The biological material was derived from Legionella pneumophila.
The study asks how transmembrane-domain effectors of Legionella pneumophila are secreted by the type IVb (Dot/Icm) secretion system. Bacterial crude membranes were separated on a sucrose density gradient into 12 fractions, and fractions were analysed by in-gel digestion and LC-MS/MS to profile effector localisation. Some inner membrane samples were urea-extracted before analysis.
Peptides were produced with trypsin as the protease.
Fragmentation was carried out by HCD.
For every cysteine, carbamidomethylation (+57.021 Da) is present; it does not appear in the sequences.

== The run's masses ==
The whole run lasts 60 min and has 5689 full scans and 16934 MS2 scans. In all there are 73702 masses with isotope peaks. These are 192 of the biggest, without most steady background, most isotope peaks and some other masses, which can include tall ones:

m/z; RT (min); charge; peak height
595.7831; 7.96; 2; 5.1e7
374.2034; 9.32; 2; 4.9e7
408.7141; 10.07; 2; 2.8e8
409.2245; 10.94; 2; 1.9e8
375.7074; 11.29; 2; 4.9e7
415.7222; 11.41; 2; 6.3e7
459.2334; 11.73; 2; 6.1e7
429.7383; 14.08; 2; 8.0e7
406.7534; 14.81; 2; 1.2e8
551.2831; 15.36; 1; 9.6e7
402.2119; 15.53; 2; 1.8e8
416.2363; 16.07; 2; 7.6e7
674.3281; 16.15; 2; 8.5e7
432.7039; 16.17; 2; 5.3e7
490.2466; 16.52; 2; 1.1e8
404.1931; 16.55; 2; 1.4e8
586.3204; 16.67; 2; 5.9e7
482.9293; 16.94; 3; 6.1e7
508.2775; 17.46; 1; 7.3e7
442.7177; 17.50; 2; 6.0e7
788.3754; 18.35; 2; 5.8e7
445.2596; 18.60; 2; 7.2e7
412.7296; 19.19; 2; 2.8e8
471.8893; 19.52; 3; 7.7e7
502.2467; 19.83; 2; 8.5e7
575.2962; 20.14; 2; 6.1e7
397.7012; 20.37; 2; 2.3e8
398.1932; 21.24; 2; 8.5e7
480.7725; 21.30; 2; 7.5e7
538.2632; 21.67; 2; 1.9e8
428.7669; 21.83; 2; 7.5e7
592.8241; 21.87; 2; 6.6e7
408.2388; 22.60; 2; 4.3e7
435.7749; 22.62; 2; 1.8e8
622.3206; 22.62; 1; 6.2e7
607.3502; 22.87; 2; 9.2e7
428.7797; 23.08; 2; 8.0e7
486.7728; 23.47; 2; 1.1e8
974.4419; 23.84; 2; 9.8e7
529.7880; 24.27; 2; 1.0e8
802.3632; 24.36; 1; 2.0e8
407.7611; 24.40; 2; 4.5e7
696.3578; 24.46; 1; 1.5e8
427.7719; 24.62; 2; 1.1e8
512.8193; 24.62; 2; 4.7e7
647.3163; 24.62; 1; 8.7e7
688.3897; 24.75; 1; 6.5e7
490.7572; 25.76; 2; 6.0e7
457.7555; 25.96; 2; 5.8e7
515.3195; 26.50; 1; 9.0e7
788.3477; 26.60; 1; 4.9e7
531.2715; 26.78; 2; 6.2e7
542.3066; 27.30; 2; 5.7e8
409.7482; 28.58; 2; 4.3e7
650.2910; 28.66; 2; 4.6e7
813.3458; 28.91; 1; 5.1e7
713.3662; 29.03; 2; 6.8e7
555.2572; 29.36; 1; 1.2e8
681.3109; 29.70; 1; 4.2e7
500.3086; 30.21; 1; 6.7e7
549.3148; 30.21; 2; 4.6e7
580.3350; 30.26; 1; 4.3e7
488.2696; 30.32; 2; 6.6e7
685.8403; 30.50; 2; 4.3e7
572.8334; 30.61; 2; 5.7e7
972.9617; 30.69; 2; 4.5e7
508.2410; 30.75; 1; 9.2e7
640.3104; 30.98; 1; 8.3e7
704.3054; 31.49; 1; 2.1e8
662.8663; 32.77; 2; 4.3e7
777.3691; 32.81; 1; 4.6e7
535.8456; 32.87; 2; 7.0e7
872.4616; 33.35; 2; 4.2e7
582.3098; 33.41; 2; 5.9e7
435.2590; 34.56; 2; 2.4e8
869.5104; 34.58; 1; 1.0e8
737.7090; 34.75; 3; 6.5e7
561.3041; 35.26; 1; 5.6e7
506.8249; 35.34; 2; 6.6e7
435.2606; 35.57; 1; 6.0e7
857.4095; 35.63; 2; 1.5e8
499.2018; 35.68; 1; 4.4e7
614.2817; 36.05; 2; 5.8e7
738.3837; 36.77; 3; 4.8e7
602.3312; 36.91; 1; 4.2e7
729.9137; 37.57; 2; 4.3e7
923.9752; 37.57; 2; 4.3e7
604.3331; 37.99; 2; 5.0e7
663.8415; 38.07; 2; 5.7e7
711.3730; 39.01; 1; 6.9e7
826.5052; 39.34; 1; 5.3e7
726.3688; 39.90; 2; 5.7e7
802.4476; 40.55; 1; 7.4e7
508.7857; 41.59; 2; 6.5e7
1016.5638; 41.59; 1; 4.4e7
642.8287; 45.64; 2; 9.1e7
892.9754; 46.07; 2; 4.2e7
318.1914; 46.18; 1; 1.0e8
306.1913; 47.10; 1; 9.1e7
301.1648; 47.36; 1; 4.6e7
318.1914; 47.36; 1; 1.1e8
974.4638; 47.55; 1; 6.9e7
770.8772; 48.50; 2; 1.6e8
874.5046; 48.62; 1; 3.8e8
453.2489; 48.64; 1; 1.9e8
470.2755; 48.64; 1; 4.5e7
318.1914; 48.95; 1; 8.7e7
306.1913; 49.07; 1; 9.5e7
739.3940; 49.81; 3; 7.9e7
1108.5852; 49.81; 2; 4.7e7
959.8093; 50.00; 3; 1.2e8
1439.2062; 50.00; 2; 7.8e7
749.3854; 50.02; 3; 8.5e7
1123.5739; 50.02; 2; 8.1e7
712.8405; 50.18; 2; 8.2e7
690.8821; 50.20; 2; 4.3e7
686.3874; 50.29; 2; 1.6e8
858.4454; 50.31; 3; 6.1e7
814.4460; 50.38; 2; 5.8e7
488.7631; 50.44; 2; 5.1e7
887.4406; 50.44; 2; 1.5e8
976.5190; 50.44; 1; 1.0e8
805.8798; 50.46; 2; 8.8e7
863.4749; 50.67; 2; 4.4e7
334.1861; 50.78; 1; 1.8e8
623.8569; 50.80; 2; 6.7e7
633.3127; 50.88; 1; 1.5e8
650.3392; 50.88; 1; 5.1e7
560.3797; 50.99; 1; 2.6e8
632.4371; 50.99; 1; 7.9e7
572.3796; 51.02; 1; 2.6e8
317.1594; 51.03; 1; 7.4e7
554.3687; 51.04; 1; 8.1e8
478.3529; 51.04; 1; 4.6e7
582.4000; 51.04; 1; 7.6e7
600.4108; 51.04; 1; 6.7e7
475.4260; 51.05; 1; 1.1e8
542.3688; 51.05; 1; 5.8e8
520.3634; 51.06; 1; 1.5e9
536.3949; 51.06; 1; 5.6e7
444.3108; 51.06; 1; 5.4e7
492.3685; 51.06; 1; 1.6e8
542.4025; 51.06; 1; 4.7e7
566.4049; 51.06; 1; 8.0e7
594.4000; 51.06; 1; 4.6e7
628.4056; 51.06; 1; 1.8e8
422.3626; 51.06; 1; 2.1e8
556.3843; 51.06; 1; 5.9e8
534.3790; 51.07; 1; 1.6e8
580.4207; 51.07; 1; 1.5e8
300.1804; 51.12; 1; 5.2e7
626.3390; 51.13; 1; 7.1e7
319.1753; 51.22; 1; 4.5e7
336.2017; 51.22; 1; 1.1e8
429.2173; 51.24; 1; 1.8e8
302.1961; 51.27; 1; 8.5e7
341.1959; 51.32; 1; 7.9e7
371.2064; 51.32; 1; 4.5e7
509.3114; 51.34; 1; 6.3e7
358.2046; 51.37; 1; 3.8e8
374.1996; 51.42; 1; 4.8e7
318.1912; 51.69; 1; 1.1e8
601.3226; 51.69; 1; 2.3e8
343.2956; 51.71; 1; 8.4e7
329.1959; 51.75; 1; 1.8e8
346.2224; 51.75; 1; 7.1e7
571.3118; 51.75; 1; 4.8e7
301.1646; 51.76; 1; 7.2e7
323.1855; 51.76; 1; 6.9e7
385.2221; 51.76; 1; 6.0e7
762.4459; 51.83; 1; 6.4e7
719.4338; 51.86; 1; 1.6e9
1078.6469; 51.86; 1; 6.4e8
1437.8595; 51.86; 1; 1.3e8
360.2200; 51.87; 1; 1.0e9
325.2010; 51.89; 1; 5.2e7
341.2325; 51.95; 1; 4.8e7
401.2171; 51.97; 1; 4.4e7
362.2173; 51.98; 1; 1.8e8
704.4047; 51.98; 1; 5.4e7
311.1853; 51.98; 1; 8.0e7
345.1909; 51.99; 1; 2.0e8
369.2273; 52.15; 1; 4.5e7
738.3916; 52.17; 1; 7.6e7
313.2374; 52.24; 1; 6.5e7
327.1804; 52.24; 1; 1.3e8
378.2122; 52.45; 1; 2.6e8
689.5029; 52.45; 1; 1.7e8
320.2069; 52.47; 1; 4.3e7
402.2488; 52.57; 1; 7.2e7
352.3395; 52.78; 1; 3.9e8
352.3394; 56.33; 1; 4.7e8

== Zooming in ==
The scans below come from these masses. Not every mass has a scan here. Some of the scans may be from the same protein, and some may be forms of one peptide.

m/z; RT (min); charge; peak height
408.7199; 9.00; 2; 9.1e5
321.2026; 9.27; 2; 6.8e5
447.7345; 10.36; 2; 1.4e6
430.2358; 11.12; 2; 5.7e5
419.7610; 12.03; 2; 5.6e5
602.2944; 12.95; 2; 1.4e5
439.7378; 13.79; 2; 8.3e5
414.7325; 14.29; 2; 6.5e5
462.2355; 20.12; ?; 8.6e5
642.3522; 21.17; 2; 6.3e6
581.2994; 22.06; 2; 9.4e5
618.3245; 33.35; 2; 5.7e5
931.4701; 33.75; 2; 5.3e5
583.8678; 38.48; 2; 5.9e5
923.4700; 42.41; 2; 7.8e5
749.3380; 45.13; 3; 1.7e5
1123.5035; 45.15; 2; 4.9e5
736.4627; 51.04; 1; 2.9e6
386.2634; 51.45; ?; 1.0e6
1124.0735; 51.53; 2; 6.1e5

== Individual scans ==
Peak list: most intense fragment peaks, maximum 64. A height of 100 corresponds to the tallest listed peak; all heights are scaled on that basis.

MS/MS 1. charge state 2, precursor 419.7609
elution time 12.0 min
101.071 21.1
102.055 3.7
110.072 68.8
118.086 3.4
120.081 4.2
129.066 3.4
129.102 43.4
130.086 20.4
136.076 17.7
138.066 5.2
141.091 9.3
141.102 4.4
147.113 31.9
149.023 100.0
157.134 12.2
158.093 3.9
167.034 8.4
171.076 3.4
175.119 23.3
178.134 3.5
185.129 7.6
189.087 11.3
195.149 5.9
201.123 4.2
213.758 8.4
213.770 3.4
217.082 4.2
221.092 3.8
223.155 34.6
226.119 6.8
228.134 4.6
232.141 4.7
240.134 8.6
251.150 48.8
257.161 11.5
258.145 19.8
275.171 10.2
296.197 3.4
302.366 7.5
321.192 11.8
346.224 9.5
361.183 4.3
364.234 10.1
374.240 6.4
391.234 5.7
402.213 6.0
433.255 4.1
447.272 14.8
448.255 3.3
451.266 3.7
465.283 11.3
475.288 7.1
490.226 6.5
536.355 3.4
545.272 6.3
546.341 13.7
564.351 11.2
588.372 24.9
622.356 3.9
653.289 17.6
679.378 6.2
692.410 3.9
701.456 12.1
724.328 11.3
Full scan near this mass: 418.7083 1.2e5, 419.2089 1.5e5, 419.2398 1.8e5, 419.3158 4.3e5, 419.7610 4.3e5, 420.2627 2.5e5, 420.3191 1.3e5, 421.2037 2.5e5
Peptide matches:
1. HLITVQK (0.99)
Source protein: Small ribosomal subunit protein bS6 (rpsF, Q5ZV48)
Matched peaks:
101.071 21.1 "immonium Q"
102.055 3.7 "?"
110.072 68.8 "immonium H"
118.086 3.4 "?"
120.081 4.2 "?"
129.066 3.4 "?"
129.102 43.4 "y1-H2O+"
130.086 20.4 "y1-NH3+"
136.076 17.7 "?"
138.066 5.2 "?"
141.091 9.3 "?"
141.102 4.4 "?"
147.113 31.9 "y1+"
149.023 100.0 "?"
157.134 12.2 "?"
158.093 3.9 "?"
167.034 8.4 "?"
171.076 3.4 "?"
175.119 23.3 "?"
178.134 3.5 "?"
185.129 7.6 "?"
189.087 11.3 "?"
195.149 5.9 "?"
201.123 4.2 "internal TV"
213.758 8.4 "?"
213.770 3.4 "?"
217.082 4.2 "?"
221.092 3.8 "?"
223.155 34.6 "a2+"
226.119 6.8 "?"
228.134 4.6 "internal VQ"
232.141 4.7 "?"
240.134 8.6 "?"
251.150 48.8 "b2+"
257.161 11.5 "y2-H2O+"
258.145 19.8 "y2-NH3+"
275.171 10.2 "y2+"
296.197 3.4 "?"
302.366 7.5 "?"
321.192 11.8 "?"
346.224 9.5 "b3-H2O+"
361.183 4.3 "?"
364.234 10.1 "b3+"
374.240 6.4 "y3+"
391.234 5.7 "?"
402.213 6.0 "?"
433.255 4.1 "?"
447.272 14.8 "b4-H2O+"
448.255 3.3 "?"
451.266 3.7 "?"
465.283 11.3 "b4+"
475.288 7.1 "y4+"
490.226 6.5 "?"
536.355 3.4 "a5+"
545.272 6.3 "?"
546.341 13.7 "b5-H2O+"
564.351 11.2 "b5+"
588.372 24.9 "y5+"
622.356 3.9 "?"
653.289 17.6 "?"
679.378 6.2 "?"
692.410 3.9 "b6+"
701.456 12.1 "y6+"
724.328 11.3 "?"

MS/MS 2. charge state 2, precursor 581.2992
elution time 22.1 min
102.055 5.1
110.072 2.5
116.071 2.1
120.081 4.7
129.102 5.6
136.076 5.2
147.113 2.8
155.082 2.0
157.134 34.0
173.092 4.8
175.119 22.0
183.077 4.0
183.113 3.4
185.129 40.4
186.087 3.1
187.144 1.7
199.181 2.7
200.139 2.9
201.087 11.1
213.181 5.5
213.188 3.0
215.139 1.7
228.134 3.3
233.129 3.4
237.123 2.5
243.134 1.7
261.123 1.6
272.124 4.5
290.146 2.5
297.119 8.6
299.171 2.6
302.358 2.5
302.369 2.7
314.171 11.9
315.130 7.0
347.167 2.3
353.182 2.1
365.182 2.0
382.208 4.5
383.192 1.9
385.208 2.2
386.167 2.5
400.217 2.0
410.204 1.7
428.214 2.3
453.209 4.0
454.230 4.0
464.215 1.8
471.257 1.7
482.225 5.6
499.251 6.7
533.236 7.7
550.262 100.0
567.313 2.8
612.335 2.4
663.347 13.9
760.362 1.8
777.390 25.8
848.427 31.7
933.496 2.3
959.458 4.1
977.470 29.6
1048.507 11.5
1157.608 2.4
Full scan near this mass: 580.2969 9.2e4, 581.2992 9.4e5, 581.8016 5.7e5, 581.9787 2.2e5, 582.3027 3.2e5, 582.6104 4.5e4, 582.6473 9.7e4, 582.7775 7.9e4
Peptide matches:
1. LAEANIPYDR (0.99)
Source protein: NAD(P) transhydrogenase subunit beta (pntB, Q5ZX58)
Matched peaks:
102.055 5.1 "immonium E"
110.072 2.5 "?"
116.071 2.1 "?"
120.081 4.7 "?"
129.102 5.6 "?"
136.076 5.2 "immonium Y"
147.113 2.8 "?"
155.082 2.0 "?"
157.134 34.0 "a2+"
173.092 4.8 "internal AE-CO"
175.119 22.0 "y1+"
183.077 4.0 "internal AE-H2O"
183.113 3.4 "?"
185.129 40.4 "b2+"
186.087 3.1 "internal AN"
187.144 1.7 "?"
199.181 2.7 "?"
200.139 2.9 "internal NI-CO"
201.087 11.1 "internal AE"
213.181 5.5 "?"
213.188 3.0 "?"
215.139 1.7 "?"
228.134 3.3 "internal NI"
233.129 3.4 "internal PY-CO"
237.123 2.5 "?"
243.134 1.7 "?"
261.123 1.6 "internal PY"
272.124 4.5 "internal AEA"
290.146 2.5 "y2+"
297.119 8.6 "internal EAN-H2O"
299.171 2.6 "internal ANI"
302.358 2.5 "?"
302.369 2.7 "?"
314.171 11.9 "b3+"
315.130 7.0 "internal EAN"
347.167 2.3 "?"
353.182 2.1 "?"
365.182 2.0 "?"
382.208 4.5 "?"
383.192 1.9 "?"
385.208 2.2 "b4+"
386.167 2.5 "internal AEAN"
400.217 2.0 "?"
410.204 1.7 "?"
428.214 2.3 "internal EANI"
453.209 4.0 "y3+"
454.230 4.0 "?"
464.215 1.8 "?"
471.257 1.7 "a5+"
482.225 5.6 "b5-NH3+"
499.251 6.7 "b5+"
533.236 7.7 "y4-NH3+"
550.262 100.0 "y4+"
567.313 2.8 "?"
612.335 2.4 "b6+"
663.347 13.9 "y5+"
760.362 1.8 "y6-NH3+"
777.390 25.8 "y6+"
848.427 31.7 "y7+"
933.496 2.3 "?"
959.458 4.1 "y8-H2O+"
977.470 29.6 "y8+"
1048.507 11.5 "y9+"
1157.608 2.4 "?"

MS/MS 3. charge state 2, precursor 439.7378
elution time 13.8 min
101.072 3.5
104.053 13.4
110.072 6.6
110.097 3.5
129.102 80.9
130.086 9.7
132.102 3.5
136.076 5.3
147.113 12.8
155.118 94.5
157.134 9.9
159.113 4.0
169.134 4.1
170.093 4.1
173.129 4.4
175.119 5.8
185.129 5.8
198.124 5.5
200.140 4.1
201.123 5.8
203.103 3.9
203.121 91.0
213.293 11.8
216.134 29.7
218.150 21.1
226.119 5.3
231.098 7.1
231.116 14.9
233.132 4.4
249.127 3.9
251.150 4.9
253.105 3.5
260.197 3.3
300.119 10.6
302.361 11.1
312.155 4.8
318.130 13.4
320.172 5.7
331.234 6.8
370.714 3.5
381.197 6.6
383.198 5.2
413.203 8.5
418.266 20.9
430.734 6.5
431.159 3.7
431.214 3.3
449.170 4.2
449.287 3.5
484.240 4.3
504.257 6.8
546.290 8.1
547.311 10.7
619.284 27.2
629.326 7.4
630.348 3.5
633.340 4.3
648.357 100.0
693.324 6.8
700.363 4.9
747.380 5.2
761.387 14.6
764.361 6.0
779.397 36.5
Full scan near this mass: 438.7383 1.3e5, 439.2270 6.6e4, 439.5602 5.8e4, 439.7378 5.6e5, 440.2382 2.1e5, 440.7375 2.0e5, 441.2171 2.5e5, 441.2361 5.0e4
Peptide matches:
1. VMTESIAK (0.99)
Source protein: NAD(P) transhydrogenase subunit beta (pntB, Q5ZX58)
Matched peaks:
101.072 3.5 "?"
104.053 13.4 "immonium M"
110.072 6.6 "?"
110.097 3.5 "?"
129.102 80.9 "y1-H2O+"
130.086 9.7 "y1-NH3+"
132.102 3.5 "?"
136.076 5.3 "?"
147.113 12.8 "y1+"
155.118 94.5 "?"
157.134 9.9 "internal IA-CO"
159.113 4.0 "?"
169.134 4.1 "?"
170.093 4.1 "?"
173.129 4.4 "?"
175.119 5.8 "?"
185.129 5.8 "internal IA"
198.124 5.5 "?"
200.140 4.1 "y2-H2O+"
201.123 5.8 "y2-NH3+"
203.103 3.9 "internal TE-CO"
203.121 91.0 "a2+"
213.293 11.8 "?"
216.134 29.7 "?"
218.150 21.1 "y2+"
226.119 5.3 "?"
231.098 7.1 "internal TE"
231.116 14.9 "b2+"
233.132 4.4 "?"
249.127 3.9 "?"
251.150 4.9 "?"
253.105 3.5 "?"
260.197 3.3 "?"
300.119 10.6 "internal TES-H2O"
302.361 11.1 "?"
312.155 4.8 "?"
318.130 13.4 "internal TES"
320.172 5.7 "?"
331.234 6.8 "y3+"
370.714 3.5 "?"
381.197 6.6 "y7-H2O++"
383.198 5.2 "?"
413.203 8.5 "?"
418.266 20.9 "y4+"
430.734 6.5 "p-H2O++"
431.159 3.7 "?"
431.214 3.3 "internal TESI"
449.170 4.2 "internal MTES"
449.287 3.5 "?"
484.240 4.3 "?"
504.257 6.8 "?"
546.290 8.1 "?"
547.311 10.7 "y5+"
619.284 27.2 "?"
629.326 7.4 "?"
630.348 3.5 "y6-H2O+"
633.340 4.3 "?"
648.357 100.0 "y6+"
693.324 6.8 "?"
700.363 4.9 "?"
747.380 5.2 "?"
761.387 14.6 "y7-H2O+"
764.361 6.0 "?"
779.397 36.5 "y7+"

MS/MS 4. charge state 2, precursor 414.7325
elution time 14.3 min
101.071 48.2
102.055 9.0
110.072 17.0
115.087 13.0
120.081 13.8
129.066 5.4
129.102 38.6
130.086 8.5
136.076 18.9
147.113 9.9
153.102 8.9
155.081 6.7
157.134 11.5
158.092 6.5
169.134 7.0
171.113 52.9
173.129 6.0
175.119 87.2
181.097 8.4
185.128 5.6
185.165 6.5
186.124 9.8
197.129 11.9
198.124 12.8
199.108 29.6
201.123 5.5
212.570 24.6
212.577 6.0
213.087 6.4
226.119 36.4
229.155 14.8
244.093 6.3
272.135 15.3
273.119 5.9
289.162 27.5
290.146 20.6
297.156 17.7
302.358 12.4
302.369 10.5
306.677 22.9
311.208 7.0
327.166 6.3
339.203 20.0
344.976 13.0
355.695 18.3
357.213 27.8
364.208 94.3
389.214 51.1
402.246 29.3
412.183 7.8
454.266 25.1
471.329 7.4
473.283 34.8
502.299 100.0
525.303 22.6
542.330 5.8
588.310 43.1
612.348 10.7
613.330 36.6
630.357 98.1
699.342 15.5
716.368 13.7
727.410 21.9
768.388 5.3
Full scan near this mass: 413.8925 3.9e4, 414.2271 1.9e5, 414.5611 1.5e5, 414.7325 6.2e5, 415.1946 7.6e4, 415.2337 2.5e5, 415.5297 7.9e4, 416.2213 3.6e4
Peptide matches:
1. TPQLVDR (0.99)
Source protein: Threonine--tRNA ligase (thrS, Q5ZS05)
Matched peaks:
101.071 48.2 "immonium Q"
102.055 9.0 "?"
110.072 17.0 "?"
115.087 13.0 "?"
120.081 13.8 "?"
129.066 5.4 "?"
129.102 38.6 "?"
130.086 8.5 "?"
136.076 18.9 "?"
147.113 9.9 "?"
153.102 8.9 "?"
155.081 6.7 "?"
157.134 11.5 "?"
158.092 6.5 "y1-NH3+"
169.134 7.0 "?"
171.113 52.9 "a2+"
173.129 6.0 "?"
175.119 87.2 "y1+"
181.097 8.4 "b2-H2O+"
185.128 5.6 "?"
185.165 6.5 "?"
186.124 9.8 "?"
197.129 11.9 "?"
198.124 12.8 "internal PQ-CO"
199.108 29.6 "b2+"
201.123 5.5 "?"
212.570 24.6 "?"
212.577 6.0 "?"
213.087 6.4 "?"
226.119 36.4 "internal PQ"
229.155 14.8 "?"
244.093 6.3 "?"
272.135 15.3 "y2-H2O+"
273.119 5.9 "y2-NH3+"
289.162 27.5 "?"
290.146 20.6 "y2+"
297.156 17.7 "?"
302.358 12.4 "?"
302.369 10.5 "?"
306.677 22.9 "y5-H2O++"
311.208 7.0 "?"
327.166 6.3 "b3+"
339.203 20.0 "internal PQL"
344.976 13.0 "?"
355.695 18.3 "y6-NH3++"
357.213 27.8 "?"
364.208 94.3 "y6++"
389.214 51.1 "y3+"
402.246 29.3 "?"
412.183 7.8 "?"
454.266 25.1 "?"
471.329 7.4 "?"
473.283 34.8 "?"
502.299 100.0 "y4+"
525.303 22.6 "?"
542.330 5.8 "?"
588.310 43.1 "?"
612.348 10.7 "y5-H2O+"
613.330 36.6 "y5-NH3+"
630.357 98.1 "y5+"
699.342 15.5 "?"
716.368 13.7 "?"
727.410 21.9 "y6+"
768.388 5.3 "?"

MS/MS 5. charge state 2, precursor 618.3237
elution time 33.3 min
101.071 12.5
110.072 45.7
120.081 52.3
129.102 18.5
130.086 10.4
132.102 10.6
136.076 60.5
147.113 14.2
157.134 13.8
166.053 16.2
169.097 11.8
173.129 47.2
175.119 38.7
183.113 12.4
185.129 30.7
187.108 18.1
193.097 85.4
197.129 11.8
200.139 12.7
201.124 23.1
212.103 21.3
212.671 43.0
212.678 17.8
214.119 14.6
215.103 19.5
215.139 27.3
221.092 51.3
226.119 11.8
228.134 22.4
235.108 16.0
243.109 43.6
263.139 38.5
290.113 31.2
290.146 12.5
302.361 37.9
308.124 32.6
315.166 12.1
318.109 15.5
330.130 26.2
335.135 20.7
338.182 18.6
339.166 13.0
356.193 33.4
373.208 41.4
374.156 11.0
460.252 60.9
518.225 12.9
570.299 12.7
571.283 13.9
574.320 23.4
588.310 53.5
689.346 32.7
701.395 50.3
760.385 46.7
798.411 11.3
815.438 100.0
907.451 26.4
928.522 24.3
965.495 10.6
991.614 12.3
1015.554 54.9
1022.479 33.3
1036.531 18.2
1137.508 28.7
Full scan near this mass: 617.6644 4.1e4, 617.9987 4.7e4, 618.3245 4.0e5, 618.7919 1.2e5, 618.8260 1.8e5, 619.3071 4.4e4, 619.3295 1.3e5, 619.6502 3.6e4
Peptide matches:
1. GYSLNLQGLDR (0.99)
Source protein: Murein L,D-transpeptidase catalytic domain family protein (C3928_08540, A0A2S6F053)
Matched peaks:
101.071 12.5 "immonium Q"
110.072 45.7 "?"
120.081 52.3 "?"
129.102 18.5 "?"
130.086 10.4 "?"
132.102 10.6 "?"
136.076 60.5 "immonium Y"
147.113 14.2 "?"
157.134 13.8 "?"
166.053 16.2 "?"
169.097 11.8 "?"
173.129 47.2 "?"
175.119 38.7 "y1+"
183.113 12.4 "?"
185.129 30.7 "?"
187.108 18.1 "?"
193.097 85.4 "a2+"
197.129 11.8 "?"
200.139 12.7 "?"
201.124 23.1 "?"
212.103 21.3 "?"
212.671 43.0 "?"
212.678 17.8 "?"
214.119 14.6 "?"
215.103 19.5 "?"
215.139 27.3 "?"
221.092 51.3 "b2+"
226.119 11.8 "?"
228.134 22.4 "?"
235.108 16.0 "?"
243.109 43.6 "?"
263.139 38.5 "?"
290.113 31.2 "b3-H2O+"
290.146 12.5 "y2+"
302.361 37.9 "?"
308.124 32.6 "b3+"
315.166 12.1 "internal SLN"
318.109 15.5 "?"
330.130 26.2 "?"
335.135 20.7 "?"
338.182 18.6 "?"
339.166 13.0 "?"
356.193 33.4 "internal NLQ"
373.208 41.4 "?"
374.156 11.0 "?"
460.252 60.9 "y4+"
518.225 12.9 "b5-NH3+"
570.299 12.7 "y5-H2O+"
571.283 13.9 "y5-NH3+"
574.320 23.4 "?"
588.310 53.5 "y5+"
689.346 32.7 "?"
701.395 50.3 "y6+"
760.385 46.7 "?"
798.411 11.3 "y7-NH3+"
815.438 100.0 "y7+"
907.451 26.4 "?"
928.522 24.3 "y8+"
965.495 10.6 "?"
991.614 12.3 "?"
1015.554 54.9 "y9+"
1022.479 33.3 "?"
1036.531 18.2 "?"
1137.508 28.7 "?"

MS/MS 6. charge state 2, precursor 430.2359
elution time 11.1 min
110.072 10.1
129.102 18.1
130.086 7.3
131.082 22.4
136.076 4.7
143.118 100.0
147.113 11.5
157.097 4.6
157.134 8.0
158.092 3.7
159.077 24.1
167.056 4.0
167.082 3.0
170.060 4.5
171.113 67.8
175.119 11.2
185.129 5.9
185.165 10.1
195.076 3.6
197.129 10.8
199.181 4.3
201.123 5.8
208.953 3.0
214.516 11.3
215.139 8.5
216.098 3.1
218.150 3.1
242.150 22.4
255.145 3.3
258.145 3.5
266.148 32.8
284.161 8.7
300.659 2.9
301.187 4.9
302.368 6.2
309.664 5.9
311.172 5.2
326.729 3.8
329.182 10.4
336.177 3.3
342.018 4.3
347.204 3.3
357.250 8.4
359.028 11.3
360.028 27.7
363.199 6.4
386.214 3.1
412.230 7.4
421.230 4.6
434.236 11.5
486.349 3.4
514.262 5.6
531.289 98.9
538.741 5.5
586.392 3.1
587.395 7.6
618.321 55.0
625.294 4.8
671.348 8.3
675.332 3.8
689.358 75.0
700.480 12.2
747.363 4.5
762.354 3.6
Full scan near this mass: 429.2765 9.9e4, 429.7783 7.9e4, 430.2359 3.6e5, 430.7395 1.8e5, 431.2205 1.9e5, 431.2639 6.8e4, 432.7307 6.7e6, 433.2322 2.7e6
Peptide matches:
1. GLASPATSR (0.99)
Source protein: NAD(P) transhydrogenase subunit beta (pntB, Q5ZX58)
Matched peaks:
110.072 10.1 "?"
129.102 18.1 "?"
130.086 7.3 "?"
131.082 22.4 "internal AS-CO"
136.076 4.7 "?"
143.118 100.0 "a2+"
147.113 11.5 "?"
157.097 4.6 "?"
157.134 8.0 "internal LA-CO"
158.092 3.7 "y1-NH3+"
159.077 24.1 "internal AS"
167.056 4.0 "?"
167.082 3.0 "?"
170.060 4.5 "?"
171.113 67.8 "b2+"
175.119 11.2 "y1+"
185.129 5.9 "internal LA"
185.165 10.1 "?"
195.076 3.6 "?"
197.129 10.8 "?"
199.181 4.3 "?"
201.123 5.8 "?"
208.953 3.0 "?"
214.516 11.3 "?"
215.139 8.5 "?"
216.098 3.1 "?"
218.150 3.1 "?"
242.150 22.4 "b3+"
255.145 3.3 "?"
258.145 3.5 "?"
266.148 32.8 "y5++"
284.161 8.7 "?"
300.659 2.9 "y6-H2O++"
301.187 4.9 "a4+"
302.368 6.2 "?"
309.664 5.9 "y6++"
311.172 5.2 "b4-H2O+"
326.729 3.8 "?"
329.182 10.4 "b4+"
336.177 3.3 "y7-H2O++"
342.018 4.3 "?"
347.204 3.3 "?"
357.250 8.4 "?"
359.028 11.3 "?"
360.028 27.7 "?"
363.199 6.4 "y3+"
386.214 3.1 "?"
412.230 7.4 "?"
421.230 4.6 "p-H2O++"
434.236 11.5 "y4+"
486.349 3.4 "?"
514.262 5.6 "y5-NH3+"
531.289 98.9 "y5+"
538.741 5.5 "?"
586.392 3.1 "?"
587.395 7.6 "?"
618.321 55.0 "y6+"
625.294 4.8 "?"
671.348 8.3 "y7-H2O+"
675.332 3.8 "?"
689.358 75.0 "y7+"
700.480 12.2 "?"
747.363 4.5 "?"
762.354 3.6 "?"

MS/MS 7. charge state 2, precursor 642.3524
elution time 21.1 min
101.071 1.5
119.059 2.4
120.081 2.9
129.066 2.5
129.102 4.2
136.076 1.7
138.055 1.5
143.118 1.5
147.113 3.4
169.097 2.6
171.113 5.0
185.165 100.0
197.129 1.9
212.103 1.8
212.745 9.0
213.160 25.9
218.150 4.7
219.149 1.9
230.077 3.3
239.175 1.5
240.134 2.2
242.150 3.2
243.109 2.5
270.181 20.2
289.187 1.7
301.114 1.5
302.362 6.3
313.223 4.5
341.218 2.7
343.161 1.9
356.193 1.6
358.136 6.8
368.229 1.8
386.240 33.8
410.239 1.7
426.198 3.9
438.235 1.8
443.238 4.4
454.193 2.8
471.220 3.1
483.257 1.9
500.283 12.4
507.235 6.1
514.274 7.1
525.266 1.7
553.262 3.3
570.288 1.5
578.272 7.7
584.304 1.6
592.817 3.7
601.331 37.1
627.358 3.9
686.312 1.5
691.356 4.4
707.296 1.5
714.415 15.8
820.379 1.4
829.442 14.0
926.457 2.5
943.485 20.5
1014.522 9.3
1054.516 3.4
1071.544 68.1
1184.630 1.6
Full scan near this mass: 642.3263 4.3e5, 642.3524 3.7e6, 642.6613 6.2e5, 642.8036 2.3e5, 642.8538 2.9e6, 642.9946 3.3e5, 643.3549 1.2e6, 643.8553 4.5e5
Peptide matches:
1. VIGANDITNPAAK (0.99)
Source protein: NAD(P) transhydrogenase subunit beta (pntB, Q5ZX58)
Matched peaks:
101.071 1.5 "internal GA-CO"
119.059 2.4 "?"
120.081 2.9 "?"
129.066 2.5 "internal GA"
129.102 4.2 "y1-H2O+"
136.076 1.7 "?"
138.055 1.5 "?"
143.118 1.5 "internal IG-CO"
147.113 3.4 "y1+"
169.097 2.6 "internal PA"
171.113 5.0 "internal IG"
185.165 100.0 "a2+"
197.129 1.9 "?"
212.103 1.8 "internal NP"
212.745 9.0 "?"
213.160 25.9 "b2+"
218.150 4.7 "y2+"
219.149 1.9 "?"
230.077 3.3 "internal ND"
239.175 1.5 "?"
240.134 2.2 "internal PAA"
242.150 3.2 "internal IGA"
243.109 2.5 "internal GAN"
270.181 20.2 "b3+"
289.187 1.7 "y3+"
301.114 1.5 "internal AND"
302.362 6.3 "?"
313.223 4.5 "a4+"
341.218 2.7 "b4+"
343.161 1.9 "internal NDI"
356.193 1.6 "internal IGAN"
358.136 6.8 "internal GAND"
368.229 1.8 "y4-H2O+"
386.240 33.8 "y4+"
410.239 1.7 "?"
426.198 3.9 "?"
438.235 1.8 "b5-NH3+"
443.238 4.4 "?"
454.193 2.8 "?"
471.220 3.1 "?"
483.257 1.9 "y5-NH3+"
500.283 12.4 "y5+"
507.235 6.1 "?"
514.274 7.1 "?"
525.266 1.7 "?"
553.262 3.3 "b6-NH3+"
570.288 1.5 "b6+"
578.272 7.7 "?"
584.304 1.6 "y6-NH3+"
592.817 3.7 "y12++"
601.331 37.1 "y6+"
627.358 3.9 "?"
686.312 1.5 "?"
691.356 4.4 "?"
707.296 1.5 "?"
714.415 15.8 "y7+"
820.379 1.4 "?"
829.442 14.0 "y8+"
926.457 2.5 "y9-NH3+"
943.485 20.5 "y9+"
1014.522 9.3 "y10+"
1054.516 3.4 "y11-NH3+"
1071.544 68.1 "y11+"
1184.630 1.6 "y12+"

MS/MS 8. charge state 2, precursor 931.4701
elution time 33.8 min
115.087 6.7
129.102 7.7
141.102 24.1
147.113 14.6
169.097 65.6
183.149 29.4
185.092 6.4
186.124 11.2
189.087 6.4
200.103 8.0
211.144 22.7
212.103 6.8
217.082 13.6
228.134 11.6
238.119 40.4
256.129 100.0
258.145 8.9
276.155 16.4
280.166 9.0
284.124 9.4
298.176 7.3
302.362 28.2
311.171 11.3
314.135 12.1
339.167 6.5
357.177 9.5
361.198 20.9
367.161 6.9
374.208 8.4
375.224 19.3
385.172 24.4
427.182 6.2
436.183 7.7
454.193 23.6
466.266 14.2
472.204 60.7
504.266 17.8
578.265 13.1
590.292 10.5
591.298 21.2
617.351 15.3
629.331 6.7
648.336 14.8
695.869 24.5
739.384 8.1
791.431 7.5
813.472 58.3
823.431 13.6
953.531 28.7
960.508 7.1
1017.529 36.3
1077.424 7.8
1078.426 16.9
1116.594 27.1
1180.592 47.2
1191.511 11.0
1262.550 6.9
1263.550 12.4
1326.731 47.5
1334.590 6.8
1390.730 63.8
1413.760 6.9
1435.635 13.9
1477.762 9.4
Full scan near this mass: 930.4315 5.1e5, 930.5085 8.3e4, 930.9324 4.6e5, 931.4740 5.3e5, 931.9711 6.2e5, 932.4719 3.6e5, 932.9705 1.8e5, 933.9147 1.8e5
Peptide matches:
1. TDPASPIYGM[+15.9949]PVLEVEK (0.99)
Source protein: NAD(P) transhydrogenase subunit beta (pntB, Q5ZX58)
Matched peaks:
115.087 6.7 "?"
129.102 7.7 "y1-H2O+"
141.102 24.1 "internal PA-CO"
147.113 14.6 "y1+"
169.097 65.6 "internal PA"
183.149 29.4 "internal PI-CO"
185.092 6.4 "internal SP"
186.124 11.2 "?"
189.087 6.4 "a2+"
200.103 8.0 "?"
211.144 22.7 "internal PI"
212.103 6.8 "?"
217.082 13.6 "b2+"
228.134 11.6 "?"
238.119 40.4 "internal PAS-H2O"
256.129 100.0 "internal PAS"
258.145 8.9 "y2-H2O+"
276.155 16.4 "y2+"
280.166 9.0 "internal SPI-H2O"
284.124 9.4 "internal DPA"
298.176 7.3 "internal SPI"
302.362 28.2 "?"
311.171 11.3 "?"
314.135 12.1 "b3+"
339.167 6.5 "?"
357.177 9.5 "a4+"
361.198 20.9 "?"
367.161 6.9 "b4-H2O+"
374.208 8.4 "internal PIY"
375.224 19.3 "y3+"
385.172 24.4 "b4+"
427.182 6.2 "?"
436.183 7.7 "?"
454.193 23.6 "b5-H2O+"
466.266 14.2 "internal PASPI"
472.204 60.7 "b5+"
504.266 17.8 "y4+"
578.265 13.1 "internal PIYGM[+15.9949]"
590.292 10.5 "?"
591.298 21.2 "?"
617.351 15.3 "y5+"
629.331 6.7 "internal PASPIY"
648.336 14.8 "?"
695.869 24.5 "y12++"
739.384 8.1 "y13++"
791.431 7.5 "y15-CH4SO++"
813.472 58.3 "y7+"
823.431 13.6 "y15++"
953.531 28.7 "y9-CH4SO+"
960.508 7.1 "y8+"
1017.529 36.3 "y9+"
1077.424 7.8 "?"
1078.426 16.9 "?"
1116.594 27.1 "y10-CH4SO+"
1180.592 47.2 "y10+"
1191.511 11.0 "?"
1262.550 6.9 "?"
1263.550 12.4 "?"
1326.731 47.5 "y12-CH4SO+"
1334.590 6.8 "?"
1390.730 63.8 "y12+"
1413.760 6.9 "y13-CH4SO+"
1435.635 13.9 "?"
1477.762 9.4 "y13+"

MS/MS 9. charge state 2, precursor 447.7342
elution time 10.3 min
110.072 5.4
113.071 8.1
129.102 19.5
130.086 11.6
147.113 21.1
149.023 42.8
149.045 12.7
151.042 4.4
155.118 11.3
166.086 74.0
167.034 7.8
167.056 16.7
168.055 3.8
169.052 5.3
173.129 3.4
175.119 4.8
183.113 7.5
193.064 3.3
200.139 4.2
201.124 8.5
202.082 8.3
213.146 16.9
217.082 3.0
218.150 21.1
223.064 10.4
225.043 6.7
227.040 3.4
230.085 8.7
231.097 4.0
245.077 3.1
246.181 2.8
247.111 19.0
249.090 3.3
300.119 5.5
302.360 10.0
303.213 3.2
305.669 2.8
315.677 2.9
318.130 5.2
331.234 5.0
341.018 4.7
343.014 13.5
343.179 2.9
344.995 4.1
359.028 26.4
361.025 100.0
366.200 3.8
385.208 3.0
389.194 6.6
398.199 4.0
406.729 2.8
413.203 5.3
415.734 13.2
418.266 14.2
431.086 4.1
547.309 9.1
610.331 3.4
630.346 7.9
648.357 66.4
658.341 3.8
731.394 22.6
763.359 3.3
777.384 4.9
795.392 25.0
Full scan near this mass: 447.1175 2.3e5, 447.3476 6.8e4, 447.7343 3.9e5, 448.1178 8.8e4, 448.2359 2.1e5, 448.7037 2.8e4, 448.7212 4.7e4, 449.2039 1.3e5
Against scan 3, this peptide measures about 15.99 Da heavier. Recurring here: scan 3's y1+, y2+, y3+, y4+, y5+ and y6+. Moved by the same mass: that scan's b2+ to 247.11, y7+ to 795.39.
Peptide matches:
1. VM[+15.9949]TESIAK (0.99)
Source protein: NAD(P) transhydrogenase subunit beta (pntB, Q5ZX58)
Matched peaks:
110.072 5.4 "?"
113.071 8.1 "?"
129.102 19.5 "y1-H2O+"
130.086 11.6 "y1-NH3+"
147.113 21.1 "y1+"
149.023 42.8 "?"
149.045 12.7 "?"
151.042 4.4 "?"
155.118 11.3 "?"
166.086 74.0 "?"
167.034 7.8 "?"
167.056 16.7 "?"
168.055 3.8 "?"
169.052 5.3 "?"
173.129 3.4 "?"
175.119 4.8 "?"
183.113 7.5 "b2-CH4SO+"
193.064 3.3 "?"
200.139 4.2 "y2-H2O+"
201.124 8.5 "y2-NH3+"
202.082 8.3 "?"
213.146 16.9 "?"
217.082 3.0 "?"
218.150 21.1 "y2+"
223.064 10.4 "?"
225.043 6.7 "?"
227.040 3.4 "?"
230.085 8.7 "?"
231.097 4.0 "?"
245.077 3.1 "?"
246.181 2.8 "?"
247.111 19.0 "b2+"
249.090 3.3 "?"
300.119 5.5 "internal TES-H2O"
302.360 10.0 "?"
303.213 3.2 "?"
305.669 2.8 "?"
315.677 2.9 "y6-H2O++"
318.130 5.2 "internal TES"
331.234 5.0 "y3+"
341.018 4.7 "?"
343.014 13.5 "?"
343.179 2.9 "?"
344.995 4.1 "?"
359.028 26.4 "?"
361.025 100.0 "?"
366.200 3.8 "y7-CH4SO++"
385.208 3.0 "?"
389.194 6.6 "y7-H2O++"
398.199 4.0 "y7++"
406.729 2.8 "?"
413.203 5.3 "b4-CH4SO+"
415.734 13.2 "p-CH4SO++"
418.266 14.2 "y4+"
431.086 4.1 "?"
547.309 9.1 "y5+"
610.331 3.4 "?"
630.346 7.9 "y6-H2O+"
648.357 66.4 "y6+"
658.341 3.8 "?"
731.394 22.6 "y7-CH4SO+"
763.359 3.3 "?"
777.384 4.9 "y7-H2O+"
795.392 25.0 "y7+"

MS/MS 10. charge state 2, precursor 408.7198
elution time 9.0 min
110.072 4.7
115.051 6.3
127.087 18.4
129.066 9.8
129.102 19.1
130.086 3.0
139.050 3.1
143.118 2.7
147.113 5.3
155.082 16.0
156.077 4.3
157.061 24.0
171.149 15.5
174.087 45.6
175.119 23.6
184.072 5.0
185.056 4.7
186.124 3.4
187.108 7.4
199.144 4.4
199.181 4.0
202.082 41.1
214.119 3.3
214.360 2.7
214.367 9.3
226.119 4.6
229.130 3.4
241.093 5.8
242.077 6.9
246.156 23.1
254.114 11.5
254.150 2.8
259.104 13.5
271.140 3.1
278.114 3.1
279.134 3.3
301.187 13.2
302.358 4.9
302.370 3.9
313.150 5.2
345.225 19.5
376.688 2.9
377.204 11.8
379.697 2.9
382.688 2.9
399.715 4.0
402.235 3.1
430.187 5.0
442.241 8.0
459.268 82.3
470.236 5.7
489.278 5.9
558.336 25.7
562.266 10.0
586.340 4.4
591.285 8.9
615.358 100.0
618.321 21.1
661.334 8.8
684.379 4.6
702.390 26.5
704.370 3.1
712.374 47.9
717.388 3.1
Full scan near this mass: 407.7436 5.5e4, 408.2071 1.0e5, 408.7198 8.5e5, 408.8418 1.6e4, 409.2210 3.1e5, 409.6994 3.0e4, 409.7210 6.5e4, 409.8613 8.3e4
Peptide matches:
1. NSGVNVAR (0.99)
Source protein: Murein L,D-transpeptidase catalytic domain family protein (C3928_08540, A0A2S6F053)
Matched peaks:
110.072 4.7 "?"
115.051 6.3 "?"
127.087 18.4 "?"
129.066 9.8 "?"
129.102 19.1 "?"
130.086 3.0 "?"
139.050 3.1 "?"
143.118 2.7 "?"
147.113 5.3 "?"
155.082 16.0 "?"
156.077 4.3 "?"
157.061 24.0 "?"
171.149 15.5 "?"
174.087 45.6 "a2+"
175.119 23.6 "y1+"
184.072 5.0 "b2-H2O+"
185.056 4.7 "b2-NH3+"
186.124 3.4 "internal VN-CO"
187.108 7.4 "?"
199.144 4.4 "?"
199.181 4.0 "?"
202.082 41.1 "b2+"
214.119 3.3 "internal VN"
214.360 2.7 "?"
214.367 9.3 "?"
226.119 4.6 "?"
229.130 3.4 "y2-NH3+"
241.093 5.8 "b3-H2O+"
242.077 6.9 "b3-NH3+"
246.156 23.1 "y2+"
254.114 11.5 "?"
254.150 2.8 "?"
259.104 13.5 "b3+"
271.140 3.1 "internal GVN"
278.114 3.1 "?"
279.134 3.3 "?"
301.187 13.2 "?"
302.358 4.9 "?"
302.370 3.9 "?"
313.150 5.2 "?"
345.225 19.5 "y3+"
376.688 2.9 "?"
377.204 11.8 "?"
379.697 2.9 "?"
382.688 2.9 "?"
399.715 4.0 "p-H2O++"
402.235 3.1 "?"
430.187 5.0 "?"
442.241 8.0 "y4-NH3+"
459.268 82.3 "y4+"
470.236 5.7 "?"
489.278 5.9 "?"
558.336 25.7 "y5+"
562.266 10.0 "?"
586.340 4.4 "?"
591.285 8.9 "?"
615.358 100.0 "y6+"
618.321 21.1 "?"
661.334 8.8 "?"
684.379 4.6 "y7-H2O+"
702.390 26.5 "y7+"
704.370 3.1 "?"
712.374 47.9 "?"
717.388 3.1 "?"

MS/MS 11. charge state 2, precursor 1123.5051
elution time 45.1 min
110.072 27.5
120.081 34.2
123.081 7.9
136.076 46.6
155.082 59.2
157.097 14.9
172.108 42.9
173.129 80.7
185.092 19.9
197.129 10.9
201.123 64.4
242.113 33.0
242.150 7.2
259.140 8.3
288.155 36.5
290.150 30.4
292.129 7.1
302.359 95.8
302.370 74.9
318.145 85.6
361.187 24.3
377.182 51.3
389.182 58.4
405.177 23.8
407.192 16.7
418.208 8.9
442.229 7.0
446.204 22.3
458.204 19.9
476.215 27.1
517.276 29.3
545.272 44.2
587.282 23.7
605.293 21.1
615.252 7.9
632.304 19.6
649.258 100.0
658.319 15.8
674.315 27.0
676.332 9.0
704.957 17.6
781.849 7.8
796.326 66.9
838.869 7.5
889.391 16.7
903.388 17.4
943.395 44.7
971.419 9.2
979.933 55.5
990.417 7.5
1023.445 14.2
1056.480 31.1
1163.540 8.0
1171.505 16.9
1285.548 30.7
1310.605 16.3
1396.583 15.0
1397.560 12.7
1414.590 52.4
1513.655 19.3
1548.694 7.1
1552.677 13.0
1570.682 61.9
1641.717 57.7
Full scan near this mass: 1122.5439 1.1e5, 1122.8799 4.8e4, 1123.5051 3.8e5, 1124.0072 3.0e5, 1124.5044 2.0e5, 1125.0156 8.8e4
Peptide matches:
1. SLSPGYAGVENDLFFHDNTY (0.99)
Source protein: NAD(P) transhydrogenase subunit beta (pntB, Q5ZX58)
Matched peaks:
110.072 27.5 "immonium H"
120.081 34.2 "immonium F"
123.081 7.9 "?"
136.076 46.6 "immonium Y"
155.082 59.2 "internal PG"
157.097 14.9 "internal GV"
172.108 42.9 "?"
173.129 80.7 "a2+"
185.092 19.9 "internal SP"
197.129 10.9 "?"
201.123 64.4 "b2+"
242.113 33.0 "internal SPG"
242.150 7.2 "?"
259.140 8.3 "?"
288.155 36.5 "b3+"
290.150 30.4 "?"
292.129 7.1 "internal GYA"
302.359 95.8 "?"
302.370 74.9 "?"
318.145 85.6 "internal PGY"
361.187 24.3 "?"
377.182 51.3 "?"
389.182 58.4 "internal PGYA"
405.177 23.8 "internal SPGY"
407.192 16.7 "?"
418.208 8.9 "?"
442.229 7.0 "b5+"
446.204 22.3 "internal PGYAG"
458.204 19.9 "?"
476.215 27.1 "?"
517.276 29.3 "?"
545.272 44.2 "internal PGYAGV"
587.282 23.7 "b6-H2O+"
605.293 21.1 "b6+"
615.252 7.9 "?"
632.304 19.6 "?"
649.258 100.0 "y5+"
658.319 15.8 "b7-H2O+"
674.315 27.0 "?"
676.332 9.0 "b7+"
704.957 17.6 "?"
781.849 7.8 "?"
796.326 66.9 "y6+"
838.869 7.5 "?"
889.391 16.7 "?"
903.388 17.4 "?"
943.395 44.7 "y7+"
971.419 9.2 "y17-NH3++"
979.933 55.5 "y17++"
990.417 7.5 "?"
1023.445 14.2 "y18++"
1056.480 31.1 "y8+"
1163.540 8.0 "?"
1171.505 16.9 "y9+"
1285.548 30.7 "y10+"
1310.605 16.3 "?"
1396.583 15.0 "y11-H2O+"
1397.560 12.7 "y11-NH3+"
1414.590 52.4 "y11+"
1513.655 19.3 "y12+"
1548.694 7.1 "?"
1552.677 13.0 "y13-H2O+"
1570.682 61.9 "y13+"
1641.717 57.7 "y14+"

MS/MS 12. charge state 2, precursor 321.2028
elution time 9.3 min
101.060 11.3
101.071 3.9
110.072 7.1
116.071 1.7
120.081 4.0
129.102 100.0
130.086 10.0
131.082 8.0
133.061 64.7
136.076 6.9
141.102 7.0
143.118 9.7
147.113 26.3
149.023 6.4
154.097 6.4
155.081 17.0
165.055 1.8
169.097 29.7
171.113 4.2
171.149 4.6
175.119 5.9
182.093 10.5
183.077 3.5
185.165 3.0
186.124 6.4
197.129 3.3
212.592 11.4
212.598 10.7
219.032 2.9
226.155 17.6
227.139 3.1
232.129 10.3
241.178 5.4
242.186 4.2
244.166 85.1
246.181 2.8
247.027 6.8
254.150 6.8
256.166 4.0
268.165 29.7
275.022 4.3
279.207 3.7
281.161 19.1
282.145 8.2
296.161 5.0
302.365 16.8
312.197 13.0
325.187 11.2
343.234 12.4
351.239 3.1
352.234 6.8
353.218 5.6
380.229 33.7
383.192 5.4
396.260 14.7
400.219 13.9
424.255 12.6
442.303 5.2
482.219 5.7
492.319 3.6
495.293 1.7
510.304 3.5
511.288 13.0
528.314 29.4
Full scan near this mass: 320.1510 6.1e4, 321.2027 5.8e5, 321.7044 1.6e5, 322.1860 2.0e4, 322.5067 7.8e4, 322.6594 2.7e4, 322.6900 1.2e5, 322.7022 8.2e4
Peptide matches:
1. IAAAPAK (0.45)
Source protein: Uncharacterized protein (C3928_09820, A0A2S6EY83), if the peptide is right
Matched peaks:
101.060 11.3 "?"
101.071 3.9 "?"
110.072 7.1 "?"
116.071 1.7 "?"
120.081 4.0 "?"
129.102 100.0 "y1-H2O+"
130.086 10.0 "y1-NH3+"
131.082 8.0 "?"
133.061 64.7 "?"
136.076 6.9 "?"
141.102 7.0 "?"
143.118 9.7 "?"
147.113 26.3 "y1+"
149.023 6.4 "?"
154.097 6.4 "?"
155.081 17.0 "?"
165.055 1.8 "?"
169.097 29.7 "?"
171.113 4.2 "?"
171.149 4.6 "?"
175.119 5.9 "?"
182.093 10.5 "?"
183.077 3.5 "?"
185.165 3.0 "?"
186.124 6.4 "?"
197.129 3.3 "?"
212.592 11.4 "?"
212.598 10.7 "?"
219.032 2.9 "?"
226.155 17.6 "?"
227.139 3.1 "?"
232.129 10.3 "?"
241.178 5.4 "?"
242.186 4.2 "?"
244.166 85.1 "?"
246.181 2.8 "?"
247.027 6.8 "?"
254.150 6.8 "?"
256.166 4.0 "b3+"
268.165 29.7 "?"
275.022 4.3 "?"
279.207 3.7 "?"
281.161 19.1 "?"
282.145 8.2 "?"
296.161 5.0 "?"
302.365 16.8 "?"
312.197 13.0 "p-H2O++"
325.187 11.2 "?"
343.234 12.4 "?"
351.239 3.1 "?"
352.234 6.8 "?"
353.218 5.6 "?"
380.229 33.7 "?"
383.192 5.4 "?"
396.260 14.7 "a5+"
400.219 13.9 "?"
424.255 12.6 "b5+"
442.303 5.2 "?"
482.219 5.7 "?"
492.319 3.6 "?"
495.293 1.7 "b6+"
510.304 3.5 "?"
511.288 13.0 "y6-NH3+"
528.314 29.4 "y6+"

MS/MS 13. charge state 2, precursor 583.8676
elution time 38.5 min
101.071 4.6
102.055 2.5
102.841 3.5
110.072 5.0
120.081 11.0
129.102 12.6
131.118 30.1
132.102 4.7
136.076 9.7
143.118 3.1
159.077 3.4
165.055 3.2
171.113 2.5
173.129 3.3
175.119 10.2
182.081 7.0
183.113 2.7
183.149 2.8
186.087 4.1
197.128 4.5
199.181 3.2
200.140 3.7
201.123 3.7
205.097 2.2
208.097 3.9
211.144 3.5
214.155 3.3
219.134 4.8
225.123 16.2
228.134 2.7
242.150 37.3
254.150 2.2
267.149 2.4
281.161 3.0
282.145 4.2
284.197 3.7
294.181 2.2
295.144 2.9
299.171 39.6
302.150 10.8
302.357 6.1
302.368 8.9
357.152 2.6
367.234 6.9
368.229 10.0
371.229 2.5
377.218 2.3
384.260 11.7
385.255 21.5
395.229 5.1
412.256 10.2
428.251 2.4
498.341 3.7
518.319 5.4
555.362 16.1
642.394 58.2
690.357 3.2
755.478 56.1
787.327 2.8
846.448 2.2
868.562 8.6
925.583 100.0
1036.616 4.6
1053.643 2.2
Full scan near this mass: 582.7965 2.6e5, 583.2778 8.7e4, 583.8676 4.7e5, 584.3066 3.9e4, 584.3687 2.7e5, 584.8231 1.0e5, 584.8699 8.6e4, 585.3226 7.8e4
Peptide matches:
1. LQGLISGIPIR (0.99)
Source protein: NAD(P) transhydrogenase subunit beta (pntB, Q5ZX58)
Matched peaks:
101.071 4.6 "immonium Q"
102.055 2.5 "?"
102.841 3.5 "?"
110.072 5.0 "?"
120.081 11.0 "?"
129.102 12.6 "?"
131.118 30.1 "?"
132.102 4.7 "?"
136.076 9.7 "?"
143.118 3.1 "internal GL-CO"
159.077 3.4 "?"
165.055 3.2 "?"
171.113 2.5 "internal GL"
173.129 3.3 "internal IS-CO"
175.119 10.2 "y1+"
182.081 7.0 "?"
183.113 2.7 "internal IS-H2O"
183.149 2.8 "internal IP-CO"
186.087 4.1 "internal QG"
197.128 4.5 "?"
199.181 3.2 "?"
200.140 3.7 "?"
201.123 3.7 "internal IS"
205.097 2.2 "?"
208.097 3.9 "?"
211.144 3.5 "internal IP"
214.155 3.3 "a2+"
219.134 4.8 "?"
225.123 16.2 "b2-NH3+"
228.134 2.7 "?"
242.150 37.3 "b2+"
254.150 2.2 "?"
267.149 2.4 "?"
281.161 3.0 "b3-H2O+"
282.145 4.2 "b3-NH3+"
284.197 3.7 "internal GLI"
294.181 2.2 "?"
295.144 2.9 "?"
299.171 39.6 "b3+"
302.150 10.8 "?"
302.357 6.1 "?"
302.368 8.9 "?"
357.152 2.6 "?"
367.234 6.9 "?"
368.229 10.0 "y3-NH3+"
371.229 2.5 "internal GLIS"
377.218 2.3 "?"
384.260 11.7 "a4+"
385.255 21.5 "y3+"
395.229 5.1 "b4-NH3+"
412.256 10.2 "b4+"
428.251 2.4 "?"
498.341 3.7 "y4+"
518.319 5.4 "y10-H2O++"
555.362 16.1 "y5+"
642.394 58.2 "y6+"
690.357 3.2 "?"
755.478 56.1 "y7+"
787.327 2.8 "?"
846.448 2.2 "?"
868.562 8.6 "y8+"
925.583 100.0 "y9+"
1036.616 4.6 "y10-NH3+"
1053.643 2.2 "y10+"

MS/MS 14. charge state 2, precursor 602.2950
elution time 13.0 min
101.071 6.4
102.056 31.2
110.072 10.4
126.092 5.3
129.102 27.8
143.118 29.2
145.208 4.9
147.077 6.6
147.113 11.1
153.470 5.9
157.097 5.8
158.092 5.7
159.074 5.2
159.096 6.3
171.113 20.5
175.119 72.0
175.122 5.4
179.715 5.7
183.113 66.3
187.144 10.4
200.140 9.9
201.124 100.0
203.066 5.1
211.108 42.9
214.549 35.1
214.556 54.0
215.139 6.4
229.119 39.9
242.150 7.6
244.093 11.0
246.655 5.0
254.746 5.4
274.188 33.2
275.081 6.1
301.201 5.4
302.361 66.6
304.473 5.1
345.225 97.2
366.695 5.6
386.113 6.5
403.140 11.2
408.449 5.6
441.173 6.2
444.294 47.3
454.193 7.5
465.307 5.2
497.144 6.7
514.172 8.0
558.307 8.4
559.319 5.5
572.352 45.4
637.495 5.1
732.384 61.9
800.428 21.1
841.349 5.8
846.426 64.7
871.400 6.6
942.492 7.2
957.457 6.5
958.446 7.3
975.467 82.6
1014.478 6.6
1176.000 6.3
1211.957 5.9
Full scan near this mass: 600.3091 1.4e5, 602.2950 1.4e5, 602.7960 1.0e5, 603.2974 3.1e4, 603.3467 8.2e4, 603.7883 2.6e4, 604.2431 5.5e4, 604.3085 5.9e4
Peptide matches:
1. EVENCQVAVR (0.99)
Source protein: Threonine--tRNA ligase (thrS, Q5ZS05)
Matched peaks:
101.071 6.4 "immonium Q"
102.056 31.2 "a1+"
110.072 10.4 "?"
126.092 5.3 "?"
129.102 27.8 "?"
143.118 29.2 "internal VA-CO"
145.208 4.9 "?"
147.077 6.6 "?"
147.113 11.1 "?"
153.470 5.9 "?"
157.097 5.8 "?"
158.092 5.7 "y1-NH3+"
159.074 5.2 "?"
159.096 6.3 "?"
171.113 20.5 "internal VA"
175.119 72.0 "y1+"
175.122 5.4 "?"
179.715 5.7 "?"
183.113 66.3 "?"
187.144 10.4 "?"
200.140 9.9 "?"
201.124 100.0 "a2+"
203.066 5.1 "?"
211.108 42.9 "b2-H2O+"
214.549 35.1 "?"
214.556 54.0 "?"
215.139 6.4 "?"
229.119 39.9 "b2+"
242.150 7.6 "?"
244.093 11.0 "internal EN"
246.655 5.0 "?"
254.746 5.4 "?"
274.188 33.2 "y2+"
275.081 6.1 "internal NC"
301.201 5.4 "?"
302.361 66.6 "?"
304.473 5.1 "?"
345.225 97.2 "y3+"
366.695 5.6 "y6++"
386.113 6.5 "?"
403.140 11.2 "internal NCQ"
408.449 5.6 "?"
441.173 6.2 "?"
444.294 47.3 "y4+"
454.193 7.5 "b4-H2O+"
465.307 5.2 "?"
497.144 6.7 "?"
514.172 8.0 "?"
558.307 8.4 "?"
559.319 5.5 "?"
572.352 45.4 "y5+"
637.495 5.1 "?"
732.384 61.9 "y6+"
800.428 21.1 "?"
841.349 5.8 "b7-H2O+"
846.426 64.7 "y7+"
871.400 6.6 "?"
942.492 7.2 "?"
957.457 6.5 "y8-H2O+"
958.446 7.3 "y8-NH3+"
975.467 82.6 "y8+"
1014.478 6.6 "?"
1176.000 6.3 "?"
1211.957 5.9 "?"

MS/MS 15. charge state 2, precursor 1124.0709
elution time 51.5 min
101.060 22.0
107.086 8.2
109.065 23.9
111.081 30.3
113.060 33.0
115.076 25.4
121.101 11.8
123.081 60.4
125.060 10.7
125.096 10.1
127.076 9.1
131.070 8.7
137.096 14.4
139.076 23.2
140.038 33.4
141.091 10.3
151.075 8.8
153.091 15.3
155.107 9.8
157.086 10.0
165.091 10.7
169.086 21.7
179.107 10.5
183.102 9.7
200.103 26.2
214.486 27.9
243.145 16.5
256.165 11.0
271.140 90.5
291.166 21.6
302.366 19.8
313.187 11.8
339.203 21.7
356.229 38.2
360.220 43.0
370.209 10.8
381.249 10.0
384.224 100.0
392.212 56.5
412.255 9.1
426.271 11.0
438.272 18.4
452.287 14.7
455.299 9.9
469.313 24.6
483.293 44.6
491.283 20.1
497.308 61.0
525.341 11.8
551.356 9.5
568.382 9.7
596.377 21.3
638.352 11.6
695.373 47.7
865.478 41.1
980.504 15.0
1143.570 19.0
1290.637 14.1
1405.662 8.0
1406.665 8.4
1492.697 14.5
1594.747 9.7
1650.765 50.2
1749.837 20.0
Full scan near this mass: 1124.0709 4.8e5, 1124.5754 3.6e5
Peptide matches: no reliable match
Several fragments fit a peptide of similar m/z: GAAAILVGTSDFYDGIGFVTGSK [z=2] - b3+ 200.10, b4+ 271.14, y3+ 291.17, b5+ 384.22, y4+ 392.21, y5+ 491.28, b6+ 497.31, b7+ 596.38, y6+ 638.35, y7+ 695.37, y9+ 865.48, y10+ 980.50, y11+ 1143.57, y12+ 1290.64, y13+ 1405.66, y14+ 1492.70, y16+ 1650.77, y17+ 1749.84

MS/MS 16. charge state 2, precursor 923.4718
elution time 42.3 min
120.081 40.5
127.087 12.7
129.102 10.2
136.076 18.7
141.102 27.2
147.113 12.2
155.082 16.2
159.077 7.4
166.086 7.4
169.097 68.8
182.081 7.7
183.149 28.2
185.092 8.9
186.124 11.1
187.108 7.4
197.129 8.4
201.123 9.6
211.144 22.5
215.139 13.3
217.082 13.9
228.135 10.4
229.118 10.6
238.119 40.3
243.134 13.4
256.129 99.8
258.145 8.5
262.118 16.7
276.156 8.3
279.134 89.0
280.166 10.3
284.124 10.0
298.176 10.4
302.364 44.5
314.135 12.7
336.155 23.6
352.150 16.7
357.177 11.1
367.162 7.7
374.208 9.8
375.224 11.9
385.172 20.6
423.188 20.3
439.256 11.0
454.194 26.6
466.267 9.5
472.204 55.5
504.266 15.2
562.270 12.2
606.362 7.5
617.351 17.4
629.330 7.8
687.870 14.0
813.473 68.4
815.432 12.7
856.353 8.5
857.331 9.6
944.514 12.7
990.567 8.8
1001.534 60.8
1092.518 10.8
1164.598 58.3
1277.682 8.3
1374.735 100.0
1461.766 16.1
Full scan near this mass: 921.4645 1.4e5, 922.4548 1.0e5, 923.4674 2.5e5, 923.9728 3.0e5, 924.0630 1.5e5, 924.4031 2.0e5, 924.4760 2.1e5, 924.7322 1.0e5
Relative to scan 8, the neutral mass is about 16.00 Da lighter. The peaks in common include scan 8's b4+, b5+, y1+, y2+, y3+, y4+, y5+ and y7+. Moved by the same mass, divided by the ion's charge: that scan's y8+ to 944.51, y9+ to 1001.53, y10+ to 1164.60, y12+ to 1374.74, y12++ to 687.87.
Peptide matches:
1. TDPASPIYGMPVLEVEK (0.99)
Source protein: NAD(P) transhydrogenase subunit beta (pntB, Q5ZX58)
Matched peaks:
120.081 40.5 "?"
127.087 12.7 "?"
129.102 10.2 "y1-H2O+"
136.076 18.7 "immonium Y"
141.102 27.2 "internal PA-CO"
147.113 12.2 "y1+"
155.082 16.2 "?"
159.077 7.4 "internal AS"
166.086 7.4 "?"
169.097 68.8 "internal PA"
182.081 7.7 "?"
183.149 28.2 "internal PI-CO"
185.092 8.9 "internal SP"
186.124 11.1 "?"
187.108 7.4 "?"
197.129 8.4 "internal PV"
201.123 9.6 "internal EV-CO"
211.144 22.5 "internal PI"
215.139 13.3 "internal LE-CO"
217.082 13.9 "b2+"
228.135 10.4 "?"
229.118 10.6 "internal EV"
238.119 40.3 "internal PAS-H2O"
243.134 13.4 "internal LE"
256.129 99.8 "internal PAS"
258.145 8.5 "y2-H2O+"
262.118 16.7 "?"
276.156 8.3 "y2+"
279.134 89.0 "?"
280.166 10.3 "internal SPI-H2O"
284.124 10.0 "internal DPA"
298.176 10.4 "internal SPI"
302.364 44.5 "?"
314.135 12.7 "b3+"
336.155 23.6 "?"
352.150 16.7 "?"
357.177 11.1 "a4+"
367.162 7.7 "b4-H2O+"
374.208 9.8 "internal PIY"
375.224 11.9 "y3+"
385.172 20.6 "b4+"
423.188 20.3 "?"
439.256 11.0 "internal PVLE"
454.194 26.6 "b5-H2O+"
466.267 9.5 "internal PASPI"
472.204 55.5 "b5+"
504.266 15.2 "y4+"
562.270 12.2 "internal PIYGM"
606.362 7.5 "?"
617.351 17.4 "y5+"
629.330 7.8 "internal PASPIY"
687.870 14.0 "y12++"
813.473 68.4 "y7+"
815.432 12.7 "y15++"
856.353 8.5 "?"
857.331 9.6 "?"
944.514 12.7 "y8+"
990.567 8.8 "?"
1001.534 60.8 "y9+"
1092.518 10.8 "?"
1164.598 58.3 "y10+"
1277.682 8.3 "y11+"
1374.735 100.0 "y12+"
1461.766 16.1 "y13+"

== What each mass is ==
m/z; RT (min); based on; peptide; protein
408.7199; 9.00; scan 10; NSGVNVAR; Murein L,D-transpeptidase catalytic domain family protein (A0A2S6F053)
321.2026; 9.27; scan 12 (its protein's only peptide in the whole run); IAAAPAK (only a guess); Uncharacterized protein (A0A2S6EY83), if the peptide is right (rests on one peptide)
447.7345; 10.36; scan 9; VM[+15.9949]TESIAK; pntB
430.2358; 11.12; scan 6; GLASPATSR; pntB
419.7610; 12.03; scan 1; HLITVQK; rpsF
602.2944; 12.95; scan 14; EVENCQVAVR; thrS
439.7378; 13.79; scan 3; VMTESIAK; pntB
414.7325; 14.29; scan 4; TPQLVDR; thrS
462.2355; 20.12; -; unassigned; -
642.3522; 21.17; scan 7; VIGANDITNPAAK; pntB
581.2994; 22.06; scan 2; LAEANIPYDR; pntB
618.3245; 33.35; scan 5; GYSLNLQGLDR; Murein L,D-transpeptidase catalytic domain family protein (A0A2S6F053)
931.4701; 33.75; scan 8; TDPASPIYGM[+15.9949]PVLEVEK; pntB
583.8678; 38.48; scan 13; LQGLISGIPIR; pntB
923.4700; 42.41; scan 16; TDPASPIYGMPVLEVEK; pntB
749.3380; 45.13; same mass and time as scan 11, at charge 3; SLSPGYAGVENDLFFHDNTY; pntB
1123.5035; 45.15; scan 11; SLSPGYAGVENDLFFHDNTY; pntB
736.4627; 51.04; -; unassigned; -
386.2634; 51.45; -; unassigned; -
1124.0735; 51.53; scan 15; unassigned; -

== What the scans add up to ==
- Scans 2, 3, 6, 7, 8, 9, 11, 13 and 16: 7 peptides of NAD(P) transhydrogenase subunit beta (pntB, Q5ZX58). These scans cover residues 30-38, 156-166, 367-376, 395-424, 434-453 and 461-468 of its 473 residues.
- Scans 4 and 14: 2 peptides of Threonine--tRNA ligase (thrS, Q5ZS05). These scans cover residues 294-300 and 599-608 of its 637 residues.
- Scans 5 and 10: 2 peptides of Murein L,D-transpeptidase catalytic domain family protein (C3928_08540, A0A2S6F053). These scans cover residues 106-113 and 140-150 of its 225 residues.